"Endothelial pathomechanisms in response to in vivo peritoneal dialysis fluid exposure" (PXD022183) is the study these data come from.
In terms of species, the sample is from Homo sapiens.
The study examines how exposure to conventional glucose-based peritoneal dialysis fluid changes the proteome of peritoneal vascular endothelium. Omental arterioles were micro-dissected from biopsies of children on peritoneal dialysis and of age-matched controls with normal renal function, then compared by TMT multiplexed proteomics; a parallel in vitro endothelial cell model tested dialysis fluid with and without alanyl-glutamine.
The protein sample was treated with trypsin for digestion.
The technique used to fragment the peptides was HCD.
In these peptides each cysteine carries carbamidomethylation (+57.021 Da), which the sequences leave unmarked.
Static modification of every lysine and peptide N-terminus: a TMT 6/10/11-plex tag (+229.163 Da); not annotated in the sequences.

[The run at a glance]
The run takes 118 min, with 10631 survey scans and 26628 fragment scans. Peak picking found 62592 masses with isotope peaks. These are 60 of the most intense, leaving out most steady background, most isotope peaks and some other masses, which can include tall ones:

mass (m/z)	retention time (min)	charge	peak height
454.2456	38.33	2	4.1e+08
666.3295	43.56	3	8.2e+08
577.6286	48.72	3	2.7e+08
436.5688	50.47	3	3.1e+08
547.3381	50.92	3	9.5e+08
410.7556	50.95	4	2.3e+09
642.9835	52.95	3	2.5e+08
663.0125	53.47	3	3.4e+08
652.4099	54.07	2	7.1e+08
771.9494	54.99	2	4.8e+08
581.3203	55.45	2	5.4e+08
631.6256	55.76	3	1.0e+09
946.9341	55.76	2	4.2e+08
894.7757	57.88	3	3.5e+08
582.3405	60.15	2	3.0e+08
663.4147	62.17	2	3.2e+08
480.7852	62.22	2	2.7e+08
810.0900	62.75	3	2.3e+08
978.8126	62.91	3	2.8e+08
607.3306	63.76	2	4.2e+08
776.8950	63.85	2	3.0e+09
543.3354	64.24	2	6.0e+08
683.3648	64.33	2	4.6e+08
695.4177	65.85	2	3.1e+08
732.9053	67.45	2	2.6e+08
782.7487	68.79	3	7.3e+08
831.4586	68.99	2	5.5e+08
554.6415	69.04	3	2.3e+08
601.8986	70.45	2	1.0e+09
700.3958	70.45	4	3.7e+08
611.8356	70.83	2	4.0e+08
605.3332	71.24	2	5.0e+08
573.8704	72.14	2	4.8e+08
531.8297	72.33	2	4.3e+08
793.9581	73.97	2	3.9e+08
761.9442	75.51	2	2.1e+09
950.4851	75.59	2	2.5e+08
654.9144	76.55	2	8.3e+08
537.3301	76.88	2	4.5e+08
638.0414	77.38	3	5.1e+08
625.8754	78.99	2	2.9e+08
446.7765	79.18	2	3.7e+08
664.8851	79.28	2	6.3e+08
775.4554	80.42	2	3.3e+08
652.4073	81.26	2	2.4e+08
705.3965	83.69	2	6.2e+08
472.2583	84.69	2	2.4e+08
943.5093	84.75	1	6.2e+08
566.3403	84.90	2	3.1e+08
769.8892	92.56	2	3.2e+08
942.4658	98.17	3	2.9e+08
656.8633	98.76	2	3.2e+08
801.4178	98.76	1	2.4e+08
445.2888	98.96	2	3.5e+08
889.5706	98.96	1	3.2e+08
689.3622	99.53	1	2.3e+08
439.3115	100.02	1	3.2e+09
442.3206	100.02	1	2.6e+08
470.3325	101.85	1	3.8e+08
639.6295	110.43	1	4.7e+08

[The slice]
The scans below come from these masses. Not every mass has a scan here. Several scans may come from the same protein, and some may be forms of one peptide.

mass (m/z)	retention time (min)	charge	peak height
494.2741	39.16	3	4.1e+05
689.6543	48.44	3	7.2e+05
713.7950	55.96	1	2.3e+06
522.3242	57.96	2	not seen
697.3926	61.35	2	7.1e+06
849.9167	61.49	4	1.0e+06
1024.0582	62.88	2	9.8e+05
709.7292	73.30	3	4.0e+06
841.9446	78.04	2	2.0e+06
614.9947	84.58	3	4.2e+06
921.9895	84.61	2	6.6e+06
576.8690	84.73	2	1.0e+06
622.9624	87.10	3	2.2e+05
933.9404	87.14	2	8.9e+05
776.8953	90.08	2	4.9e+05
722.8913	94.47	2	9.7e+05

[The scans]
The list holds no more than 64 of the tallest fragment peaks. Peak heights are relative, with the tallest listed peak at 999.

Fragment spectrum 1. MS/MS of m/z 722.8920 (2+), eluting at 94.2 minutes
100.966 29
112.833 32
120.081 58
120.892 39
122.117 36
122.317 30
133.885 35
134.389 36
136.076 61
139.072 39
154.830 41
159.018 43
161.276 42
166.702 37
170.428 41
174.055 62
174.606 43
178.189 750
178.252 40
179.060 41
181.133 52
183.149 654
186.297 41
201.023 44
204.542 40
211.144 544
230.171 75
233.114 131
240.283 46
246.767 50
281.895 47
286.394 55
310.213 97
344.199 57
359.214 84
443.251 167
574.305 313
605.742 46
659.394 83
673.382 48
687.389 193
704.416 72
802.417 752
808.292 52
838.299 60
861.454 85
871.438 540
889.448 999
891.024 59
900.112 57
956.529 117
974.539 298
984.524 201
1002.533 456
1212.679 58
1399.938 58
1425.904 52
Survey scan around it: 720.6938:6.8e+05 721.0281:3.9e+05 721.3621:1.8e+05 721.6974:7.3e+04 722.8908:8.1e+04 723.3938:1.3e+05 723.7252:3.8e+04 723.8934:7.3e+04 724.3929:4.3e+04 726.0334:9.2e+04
First choice: ETNLDSLPLVD, confident
Source protein: Vimentin (VIM, P08670)
Interpreted peaks: {"internal LP-CO": 183.149, "internal LP": 211.144, "tag ion": 230.171, "y2+": 233.114, "internal PLV": 310.213, "b1+": 359.214, "y4+": 443.251, "b3+": 574.305, "a4+": 659.394, "b4+": 687.389, "b5+": 802.417, "a6+": 861.454, "b6-H2O+": 871.438, "b6+": 889.448, "a7+": 974.539, "b7-H2O+": 984.524, "b7+": 1002.533, "b9+": 1212.679}

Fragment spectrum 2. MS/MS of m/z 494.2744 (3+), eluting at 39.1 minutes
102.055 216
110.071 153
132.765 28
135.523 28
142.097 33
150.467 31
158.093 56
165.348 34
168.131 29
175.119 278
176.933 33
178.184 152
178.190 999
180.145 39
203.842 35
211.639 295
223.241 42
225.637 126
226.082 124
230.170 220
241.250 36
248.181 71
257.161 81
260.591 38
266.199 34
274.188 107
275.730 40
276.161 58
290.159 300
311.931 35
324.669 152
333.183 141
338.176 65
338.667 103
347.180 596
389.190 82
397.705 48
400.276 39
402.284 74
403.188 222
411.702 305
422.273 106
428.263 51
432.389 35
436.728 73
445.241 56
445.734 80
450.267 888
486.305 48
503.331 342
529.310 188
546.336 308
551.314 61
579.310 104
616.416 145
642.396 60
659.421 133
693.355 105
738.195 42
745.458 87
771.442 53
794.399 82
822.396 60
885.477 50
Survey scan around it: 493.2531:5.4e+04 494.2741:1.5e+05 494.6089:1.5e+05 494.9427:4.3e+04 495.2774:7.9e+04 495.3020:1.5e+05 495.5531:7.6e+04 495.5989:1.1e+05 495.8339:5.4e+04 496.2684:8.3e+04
First choice: no peptide assigned

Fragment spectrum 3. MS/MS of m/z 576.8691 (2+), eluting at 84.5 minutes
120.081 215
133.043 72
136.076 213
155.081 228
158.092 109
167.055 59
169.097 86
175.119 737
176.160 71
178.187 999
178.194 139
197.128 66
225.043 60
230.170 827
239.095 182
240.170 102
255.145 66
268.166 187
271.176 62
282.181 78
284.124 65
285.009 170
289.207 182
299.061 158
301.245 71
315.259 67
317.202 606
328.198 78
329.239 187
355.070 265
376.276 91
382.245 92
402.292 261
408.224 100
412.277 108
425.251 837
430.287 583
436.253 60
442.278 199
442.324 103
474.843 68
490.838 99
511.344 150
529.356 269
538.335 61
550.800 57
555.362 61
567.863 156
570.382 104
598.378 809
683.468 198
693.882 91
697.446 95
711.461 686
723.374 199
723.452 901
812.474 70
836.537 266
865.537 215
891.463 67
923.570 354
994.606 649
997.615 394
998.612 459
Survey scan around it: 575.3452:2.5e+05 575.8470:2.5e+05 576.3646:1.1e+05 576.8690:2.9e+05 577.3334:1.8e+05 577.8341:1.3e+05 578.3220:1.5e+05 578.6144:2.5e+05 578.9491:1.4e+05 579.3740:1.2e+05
First choice: SLPALPGIR, confident
Source protein: E3 SUMO-protein ligase RanBP2 (RANBP2, P49792) (or a close relative)
Interpreted peaks: {"internal PG": 155.081, "y1-NH3+": 158.092, "internal PA": 169.097, "y1+": 175.119, "tag ion": 230.170, "internal LPG": 268.166, "y2-NH3+": 271.176, "internal LPA": 282.181, "a1+": 289.207, "b1+": 317.202, "y3-NH3+": 328.198, "a2+": 402.292, "b2-H2O+": 412.277, "y4-NH3+": 425.251, "b2+": 430.287, "internal PALPG": 436.253, "y4+": 442.278, "y5-NH3+": 538.335, "y5+": 555.362, "prec-H2O++": 567.863, "a4+": 570.382, "b4+": 598.378, "a5+": 683.468, "b5+": 711.461, "y7+": 723.452, "y8+": 836.537, "b7+": 865.537}

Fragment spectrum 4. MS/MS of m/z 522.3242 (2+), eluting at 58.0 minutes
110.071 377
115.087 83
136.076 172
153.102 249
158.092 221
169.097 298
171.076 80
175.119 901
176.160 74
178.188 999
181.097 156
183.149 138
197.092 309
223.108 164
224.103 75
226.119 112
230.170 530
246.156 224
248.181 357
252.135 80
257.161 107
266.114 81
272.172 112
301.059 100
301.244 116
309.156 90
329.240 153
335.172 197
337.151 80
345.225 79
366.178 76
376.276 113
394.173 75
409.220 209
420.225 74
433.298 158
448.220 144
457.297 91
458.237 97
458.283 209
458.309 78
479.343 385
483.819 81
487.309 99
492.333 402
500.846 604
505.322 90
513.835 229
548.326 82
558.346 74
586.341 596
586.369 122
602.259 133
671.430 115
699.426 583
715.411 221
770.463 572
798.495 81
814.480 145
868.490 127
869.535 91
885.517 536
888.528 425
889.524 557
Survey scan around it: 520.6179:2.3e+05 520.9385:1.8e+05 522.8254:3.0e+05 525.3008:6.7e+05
First choice: VEQLAVR, confident
Source protein: E3 SUMO-protein ligase RanBP2 (RANBP2, P49792)
Interpreted peaks: {"y1-NH3+": 158.092, "y1+": 175.119, "tag ion": 230.170, "y2-NH3+": 257.161, "a1+": 301.244, "b1+": 329.240, "y3+": 345.225, "b2+": 458.283, "y4+": 458.309, "a3+": 558.346, "b3+": 586.341, "y5+": 586.369, "a4+": 671.430, "b4+": 699.426, "y6+": 715.411, "b5+": 770.463, "b6+": 869.535}

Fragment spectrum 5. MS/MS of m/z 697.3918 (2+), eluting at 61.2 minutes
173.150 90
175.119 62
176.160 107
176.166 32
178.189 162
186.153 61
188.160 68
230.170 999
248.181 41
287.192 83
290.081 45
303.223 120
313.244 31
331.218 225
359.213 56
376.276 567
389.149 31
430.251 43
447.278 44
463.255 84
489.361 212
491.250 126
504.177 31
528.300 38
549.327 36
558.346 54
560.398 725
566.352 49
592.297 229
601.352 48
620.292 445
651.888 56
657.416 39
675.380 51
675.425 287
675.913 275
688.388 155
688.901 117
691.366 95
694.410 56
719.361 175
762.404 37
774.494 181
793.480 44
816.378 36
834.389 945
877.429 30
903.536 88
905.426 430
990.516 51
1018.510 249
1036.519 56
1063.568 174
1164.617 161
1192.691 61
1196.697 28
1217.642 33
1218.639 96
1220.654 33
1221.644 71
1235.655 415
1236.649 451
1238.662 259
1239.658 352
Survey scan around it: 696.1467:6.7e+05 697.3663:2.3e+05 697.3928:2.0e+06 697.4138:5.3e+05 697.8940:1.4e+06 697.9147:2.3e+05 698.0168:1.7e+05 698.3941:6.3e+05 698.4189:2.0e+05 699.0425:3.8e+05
First choice: TCEVDALK, confident
Source protein: Vimentin (VIM, P08670)
Interpreted peaks: {"tag ion": 230.170, "internal CE": 290.081, "a1+": 303.223, "b1+": 331.218, "y1+": 376.276, "internal CEV": 389.149, "a2+": 463.255, "y2+": 489.361, "b2+": 491.250, "internal CEVD": 504.177, "y3+": 560.398, "a3+": 592.297, "b3+": 620.292, "y4-H2O+": 657.416, "y4+": 675.425, "prec-H2O++": 688.388, "a4+": 691.366, "b4+": 719.361, "y5+": 774.494, "b5-H2O+": 816.378, "b5+": 834.389, "a6+": 877.429, "y6+": 903.536, "b6+": 905.426, "a7+": 990.516, "b7+": 1018.510, "y7+": 1063.568}

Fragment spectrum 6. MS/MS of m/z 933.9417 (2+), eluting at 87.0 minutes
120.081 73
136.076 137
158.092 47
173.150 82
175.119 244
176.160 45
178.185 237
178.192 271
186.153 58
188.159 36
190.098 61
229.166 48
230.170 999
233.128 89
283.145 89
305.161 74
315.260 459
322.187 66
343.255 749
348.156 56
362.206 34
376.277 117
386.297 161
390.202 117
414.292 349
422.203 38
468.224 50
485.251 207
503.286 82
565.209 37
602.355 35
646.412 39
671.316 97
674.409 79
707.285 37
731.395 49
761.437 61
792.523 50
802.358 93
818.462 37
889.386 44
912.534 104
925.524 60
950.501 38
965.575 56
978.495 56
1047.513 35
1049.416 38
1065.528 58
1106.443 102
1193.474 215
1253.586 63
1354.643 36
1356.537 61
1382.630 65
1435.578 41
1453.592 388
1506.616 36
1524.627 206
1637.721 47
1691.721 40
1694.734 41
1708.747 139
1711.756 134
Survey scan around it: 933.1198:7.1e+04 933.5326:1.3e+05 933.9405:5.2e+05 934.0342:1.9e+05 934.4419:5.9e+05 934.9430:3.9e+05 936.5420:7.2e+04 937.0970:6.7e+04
First choice: LAPYSGCSMGEYFR, confident
Source protein: ATP synthase F(1) complex subunit alpha, mitochondrial (ATP5F1A, P25705)
Interpreted peaks: {"imm(F)": 120.081, "imm(Y)": 136.076, "y1-NH3+": 158.092, "y1+": 175.119, "tag ion": 230.170, "y2-NH3+": 305.161, "a1+": 315.260, "y2+": 322.187, "b1+": 343.255, "internal PYS": 348.156, "a2+": 386.297, "b2+": 414.292, "y3-NH3+": 468.224, "y3+": 485.251, "internal PYSGC": 565.209, "a4+": 646.412, "y5+": 671.316, "b4+": 674.409, "b5+": 761.437, "y6+": 802.358, "b6+": 818.462, "y7+": 889.386, "a7+": 950.501, "b7+": 978.495, "b8-H2O+": 1047.513, "y8+": 1049.416, "b8+": 1065.528, "y9+": 1106.443, "y10+": 1193.474, "b10+": 1253.586, "a11+": 1354.643, "y11+": 1356.537, "b11+": 1382.630, "y12-H2O+": 1435.578, "y12+": 1453.592, "y13-H2O+": 1506.616, "y13+": 1524.627}

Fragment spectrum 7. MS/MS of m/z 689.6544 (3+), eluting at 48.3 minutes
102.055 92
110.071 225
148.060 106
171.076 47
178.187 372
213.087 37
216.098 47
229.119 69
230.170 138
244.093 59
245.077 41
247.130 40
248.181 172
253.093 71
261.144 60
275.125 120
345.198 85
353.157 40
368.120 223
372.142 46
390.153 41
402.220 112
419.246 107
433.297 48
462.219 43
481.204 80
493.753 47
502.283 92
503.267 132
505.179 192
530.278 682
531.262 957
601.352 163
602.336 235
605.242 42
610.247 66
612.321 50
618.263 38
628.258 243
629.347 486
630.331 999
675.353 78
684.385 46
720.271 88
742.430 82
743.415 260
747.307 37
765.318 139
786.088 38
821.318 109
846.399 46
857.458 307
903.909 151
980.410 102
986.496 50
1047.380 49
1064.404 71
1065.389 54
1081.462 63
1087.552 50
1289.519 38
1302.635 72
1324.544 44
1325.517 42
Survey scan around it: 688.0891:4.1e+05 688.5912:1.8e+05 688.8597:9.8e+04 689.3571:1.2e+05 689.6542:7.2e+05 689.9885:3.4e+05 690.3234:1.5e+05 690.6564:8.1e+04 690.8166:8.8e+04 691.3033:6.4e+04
First choice: DGQVIN(+0.98)ETSQHHDDLE, tentative; or DGQ(+0.98)VINETSQHHDDLE, tentative
Localization is not certain.
Source protein: Vimentin (VIM, P08670)
Interpreted peaks, assuming the first: {"imm(E)": 102.055, "imm(H)": 110.071, "y1+": 148.060, "tag ion": 230.170, "y2+": 261.144, "b1+": 345.198, "internal SQH": 353.157, "internal HDD": 368.120, "internal HHD": 390.153, "b2+": 402.220, "internal HDDL": 481.204, "a3+": 502.283, "internal HHDD": 505.179, "b3+": 530.278, "a4+": 601.352, "y5-H2O+": 610.247, "b4-NH3+": 612.321, "y5+": 628.258, "b4+": 629.347, "b5+": 742.430, "y6-H2O+": 747.307, "y6+": 765.318, "b13++": 846.399, "b6+": 857.458, "b14++": 903.909, "y8+": 980.410, "b7+": 986.496, "y9+": 1081.462, "b8+": 1087.552, "b10+": 1302.635, "y11+": 1325.517}

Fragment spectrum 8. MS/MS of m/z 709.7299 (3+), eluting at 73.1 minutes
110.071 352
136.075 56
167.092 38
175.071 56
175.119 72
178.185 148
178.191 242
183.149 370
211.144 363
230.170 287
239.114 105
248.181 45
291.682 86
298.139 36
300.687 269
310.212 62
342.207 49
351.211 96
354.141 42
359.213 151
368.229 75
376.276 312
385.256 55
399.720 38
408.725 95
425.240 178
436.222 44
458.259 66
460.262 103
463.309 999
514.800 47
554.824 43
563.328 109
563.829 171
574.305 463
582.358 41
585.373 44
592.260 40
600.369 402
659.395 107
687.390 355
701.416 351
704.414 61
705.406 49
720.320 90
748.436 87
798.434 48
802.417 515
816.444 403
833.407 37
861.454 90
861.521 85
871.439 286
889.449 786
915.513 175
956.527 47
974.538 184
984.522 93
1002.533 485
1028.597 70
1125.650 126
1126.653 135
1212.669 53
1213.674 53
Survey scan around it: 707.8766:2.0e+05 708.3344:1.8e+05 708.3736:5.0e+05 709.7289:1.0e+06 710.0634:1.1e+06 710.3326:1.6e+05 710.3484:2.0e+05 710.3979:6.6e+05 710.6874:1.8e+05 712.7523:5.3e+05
Compared with scan 1, the neutral mass is about 682.40 Da heavier. Shared peaks include that scan's b1+, b3+, b4+, b5+, b6+, b7+ and b9+. Shifted by that mass: that scan's y2+ to 915.513 (y6+ here), y4+ to 1125.650 (y8+ here).
First choice: ETNLDSLPLVDTHSK, confident
Source protein: Vimentin (VIM, P08670)
Interpreted peaks: {"imm(H)": 110.071, "internal LP-CO": 183.149, "internal LP": 211.144, "tag ion": 230.170, "internal TH": 239.114, "y3-H2O++": 291.682, "y3++": 300.687, "internal PLV": 310.212, "y4-H2O++": 342.207, "y4++": 351.211, "internal DTH": 354.141, "b1+": 359.213, "y1+": 376.276, "y5-H2O++": 399.720, "y5++": 408.725, "internal PLVD": 425.240, "y6++": 458.259, "b2+": 460.262, "y2+": 463.309, "y7++": 514.800, "y8++": 563.328, "b3+": 574.305, "y3-H2O+": 582.358, "y3+": 600.369, "a4+": 659.395, "b4+": 687.390, "y4+": 701.416, "y5-H2O+": 798.434, "b5+": 802.417, "y5+": 816.444, "a6+": 861.454, "b6-H2O+": 871.439, "b6+": 889.449, "y6+": 915.513, "a7+": 974.538, "b7-H2O+": 984.522, "b7+": 1002.533, "y7+": 1028.597, "y8+": 1125.650, "y8+ iso1": 1126.653, "b9+": 1212.669, "b9+ iso1": 1213.674}

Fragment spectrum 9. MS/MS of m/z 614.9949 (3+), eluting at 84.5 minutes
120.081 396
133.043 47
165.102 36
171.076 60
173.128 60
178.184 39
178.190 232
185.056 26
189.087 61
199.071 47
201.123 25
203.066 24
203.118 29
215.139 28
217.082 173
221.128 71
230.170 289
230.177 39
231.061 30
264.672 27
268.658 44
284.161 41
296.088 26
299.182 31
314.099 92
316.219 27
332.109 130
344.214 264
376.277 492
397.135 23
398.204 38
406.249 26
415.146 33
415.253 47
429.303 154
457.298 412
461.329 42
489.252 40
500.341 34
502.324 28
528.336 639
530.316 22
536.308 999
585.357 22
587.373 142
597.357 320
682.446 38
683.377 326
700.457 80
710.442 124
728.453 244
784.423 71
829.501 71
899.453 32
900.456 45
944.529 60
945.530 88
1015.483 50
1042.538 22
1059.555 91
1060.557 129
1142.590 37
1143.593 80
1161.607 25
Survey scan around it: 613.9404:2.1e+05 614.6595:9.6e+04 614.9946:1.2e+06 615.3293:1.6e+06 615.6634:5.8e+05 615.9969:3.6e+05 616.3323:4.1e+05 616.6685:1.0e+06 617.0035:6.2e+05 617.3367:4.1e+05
First choice: NIASITDDTFCK, confident
Source protein: Mimecan (OGN, P20774)
Interpreted peaks: {"imm(F)": 120.081, "imm(C(cam))": 133.043, "internal SI-CO": 173.128, "internal TD-CO": 189.087, "internal TD-H2O": 199.071, "internal SI": 201.123, "internal DD-CO": 203.066, "internal IT": 215.139, "internal TD": 217.082, "tag ion": 230.170, "internal DD": 231.061, "y2++": 268.658, "internal TDD-H2O": 314.099, "a1+": 316.219, "internal TDD": 332.109, "b1+": 344.214, "y1+": 376.277, "a2+": 429.303, "b2+": 457.298, "a3+": 500.341, "b3+": 528.336, "y2+": 536.308, "b4-H2O+": 597.357, "y3+": 683.377, "a5+": 700.457, "b5-H2O+": 710.442, "b5+": 728.453, "y4+": 784.423, "b6+": 829.501, "y5+": 899.453, "b7+": 944.529, "b8+": 1059.555, "b9-H2O+": 1142.590}

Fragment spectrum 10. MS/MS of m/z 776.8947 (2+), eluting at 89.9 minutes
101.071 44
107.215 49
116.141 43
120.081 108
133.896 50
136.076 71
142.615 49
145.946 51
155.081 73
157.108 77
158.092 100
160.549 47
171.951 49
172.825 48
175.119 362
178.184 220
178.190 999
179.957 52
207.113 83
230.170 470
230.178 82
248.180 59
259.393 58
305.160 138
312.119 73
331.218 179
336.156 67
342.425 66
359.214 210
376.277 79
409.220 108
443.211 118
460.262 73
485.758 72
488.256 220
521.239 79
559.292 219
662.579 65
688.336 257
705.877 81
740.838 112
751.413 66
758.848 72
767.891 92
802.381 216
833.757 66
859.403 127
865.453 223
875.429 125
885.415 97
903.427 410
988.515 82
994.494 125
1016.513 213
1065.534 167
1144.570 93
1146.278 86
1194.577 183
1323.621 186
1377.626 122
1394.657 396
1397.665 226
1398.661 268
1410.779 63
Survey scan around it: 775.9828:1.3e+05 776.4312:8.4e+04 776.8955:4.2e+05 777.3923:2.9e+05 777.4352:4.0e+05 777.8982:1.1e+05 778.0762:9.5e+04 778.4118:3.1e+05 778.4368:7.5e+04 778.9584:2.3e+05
First choice: EEAENTLQSFR, confident
Source protein: Vimentin (VIM, P08670)
Interpreted peaks: {"imm(Q)": 101.071, "imm(F)": 120.081, "y1-H2O+": 157.108, "y1-NH3+": 158.092, "y1+": 175.119, "tag ion": 230.170, "y2-NH3+": 305.160, "a1+": 331.218, "b1+": 359.214, "y3+": 409.220, "a2+": 460.262, "b2+": 488.256, "b3+": 559.292, "b4+": 688.336, "y6+": 751.413, "prec-H2O++": 767.891, "b5+": 802.381, "y7+": 865.453, "a6+": 875.429, "b6-H2O+": 885.415, "b6+": 903.427, "a7+": 988.515, "y8+": 994.494, "b7+": 1016.513, "y9+": 1065.534, "b8+": 1144.570, "y10+": 1194.577}

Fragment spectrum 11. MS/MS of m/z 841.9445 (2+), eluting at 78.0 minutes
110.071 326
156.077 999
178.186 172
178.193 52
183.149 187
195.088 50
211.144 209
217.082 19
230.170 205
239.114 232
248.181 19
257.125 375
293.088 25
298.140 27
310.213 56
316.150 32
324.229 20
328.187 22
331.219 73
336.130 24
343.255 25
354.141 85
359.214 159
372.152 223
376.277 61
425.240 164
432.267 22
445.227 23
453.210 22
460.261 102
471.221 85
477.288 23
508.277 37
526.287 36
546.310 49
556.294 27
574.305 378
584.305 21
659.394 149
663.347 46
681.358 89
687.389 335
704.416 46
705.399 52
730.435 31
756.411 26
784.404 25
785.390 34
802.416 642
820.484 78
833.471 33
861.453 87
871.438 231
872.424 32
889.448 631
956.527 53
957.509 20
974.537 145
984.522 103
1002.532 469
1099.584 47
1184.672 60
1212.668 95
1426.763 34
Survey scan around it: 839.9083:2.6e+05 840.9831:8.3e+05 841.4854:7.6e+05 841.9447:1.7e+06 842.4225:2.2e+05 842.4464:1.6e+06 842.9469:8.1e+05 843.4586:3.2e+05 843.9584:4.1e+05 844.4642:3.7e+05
Against scan 1, the neutral mass is about 238.10 Da heavier. Shared peaks include that scan's b1+, b3+, b4+, b5+, b6+, b7+ and b9+. Shifted by that mass: that scan's y2+ to 471.221 (y4+ here), y4+ to 681.358 (y6+ here).
First choice: ETNLDSLPLVDTH, confident
Source protein: Vimentin (VIM, P08670)
Interpreted peaks: {"imm(H)": 110.071, "y1+": 156.077, "internal LP-CO": 183.149, "internal LP": 211.144, "internal DT": 217.082, "tag ion": 230.170, "y2-H2O+": 239.114, "y2+": 257.125, "internal LDS-H2O": 298.140, "internal PLV": 310.213, "internal LDS": 316.150, "internal LPL": 324.229, "internal LVD": 328.187, "a1+": 331.219, "y3-H2O+": 354.141, "b1+": 359.214, "y3+": 372.152, "internal PLVD": 425.240, "a2+": 432.267, "y4-H2O+": 453.210, "b2+": 460.261, "y4+": 471.221, "internal PLVDT": 526.287, "a3+": 546.310, "b3-H2O+": 556.294, "b3+": 574.305, "y5+": 584.305, "a4+": 659.394, "y6-H2O+": 663.347, "y6+": 681.358, "b4+": 687.389, "b5-H2O+": 784.404, "b5-NH3+": 785.390, "b5+": 802.416, "a6+": 861.453, "b6-H2O+": 871.438, "b6-NH3+": 872.424, "b6+": 889.448, "a7+": 974.537, "b7-H2O+": 984.522, "b7+": 1002.532, "b8+": 1099.584, "a9+": 1184.672, "b9+": 1212.668, "b11+": 1426.763}

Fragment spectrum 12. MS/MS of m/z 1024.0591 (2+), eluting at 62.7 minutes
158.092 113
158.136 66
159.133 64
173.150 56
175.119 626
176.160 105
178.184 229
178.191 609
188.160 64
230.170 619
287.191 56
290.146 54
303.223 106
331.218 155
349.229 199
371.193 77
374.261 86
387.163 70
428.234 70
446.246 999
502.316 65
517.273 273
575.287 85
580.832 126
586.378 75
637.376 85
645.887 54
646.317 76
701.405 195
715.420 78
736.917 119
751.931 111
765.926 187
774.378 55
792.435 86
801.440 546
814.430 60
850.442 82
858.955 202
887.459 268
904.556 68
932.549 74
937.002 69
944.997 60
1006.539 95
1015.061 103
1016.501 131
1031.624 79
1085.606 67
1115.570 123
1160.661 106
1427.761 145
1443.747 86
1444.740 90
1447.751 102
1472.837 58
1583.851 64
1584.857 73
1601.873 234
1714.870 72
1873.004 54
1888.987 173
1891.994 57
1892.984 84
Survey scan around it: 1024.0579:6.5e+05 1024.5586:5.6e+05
First choice: TN(+0.98)EKVELQELNDR, confident
Source protein: Vimentin (VIM, P08670) (or a close relative)
Interpreted peaks: {"y1-NH3+": 158.092, "y1+": 175.119, "tag ion": 230.170, "y2+": 290.146, "a1+": 303.223, "b1+": 331.218, "internal ELQ": 371.193, "y3-NH3+": 387.163, "b2-H2O+": 428.234, "b2+": 446.246, "y4+": 517.273, "b3+": 575.287, "b6++": 580.832, "internal EKV": 586.378, "b7++": 637.376, "y5+": 646.317, "b8++": 701.405, "internal EKVE": 715.420, "y10++": 736.917, "b9++": 765.926, "y6+": 774.378, "y11-H2O++": 792.435, "y11++": 801.440, "y12-NH3++": 850.442, "y12++": 858.955, "y7+": 887.459, "a4+": 904.556, "b4+": 932.549, "b12++": 937.002, "prec-H2O++": 1015.061, "y8+": 1016.501, "b5+": 1031.624, "y9+": 1115.570, "b6+": 1160.661, "y10+": 1472.837, "y11-H2O+": 1583.851, "y11-NH3+": 1584.857, "y11+": 1601.873, "b12+": 1873.004}

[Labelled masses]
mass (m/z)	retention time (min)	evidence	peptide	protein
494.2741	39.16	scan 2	unknown	-
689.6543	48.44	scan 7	DGQVIN(+0.98)ETSQHHDDLE (site uncertain)	VIM
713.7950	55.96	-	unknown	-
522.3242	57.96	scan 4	VEQLAVR	RANBP2
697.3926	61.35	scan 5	TCEVDALK	VIM
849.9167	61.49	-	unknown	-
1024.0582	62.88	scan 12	TN(+0.98)EKVELQELNDR	VIM (or a close relative)
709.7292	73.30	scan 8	ETNLDSLPLVDTHSK	VIM
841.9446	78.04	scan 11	ETNLDSLPLVDTH	VIM
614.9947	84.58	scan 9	NIASITDDTFCK	OGN
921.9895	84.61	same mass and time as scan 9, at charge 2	NIASITDDTFCK	OGN
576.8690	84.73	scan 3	SLPALPGIR	RANBP2 (or a close relative)
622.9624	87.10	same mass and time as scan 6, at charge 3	LAPYSGCSMGEYFR	ATP5F1A
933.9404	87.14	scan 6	LAPYSGCSMGEYFR	ATP5F1A
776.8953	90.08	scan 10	EEAENTLQSFR	VIM
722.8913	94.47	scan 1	ETNLDSLPLVD	VIM

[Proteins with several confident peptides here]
- Scans 1, 5, 7, 8, 10, 11 and 12: 7 peptides of Vimentin (VIM, P08670). These scans cover residues 101-113, 197-207, 327-334, 425-439 and 451-466 of its 466 residues. 1 of the peptides could also come from a close relative.
- Scans 3 and 4: 2 peptides of E3 SUMO-protein ligase RanBP2 (RANBP2, P49792). These scans cover residues 446-454 and 3017-3023 of its 3224 residues. 1 of the peptides could also come from a close relative.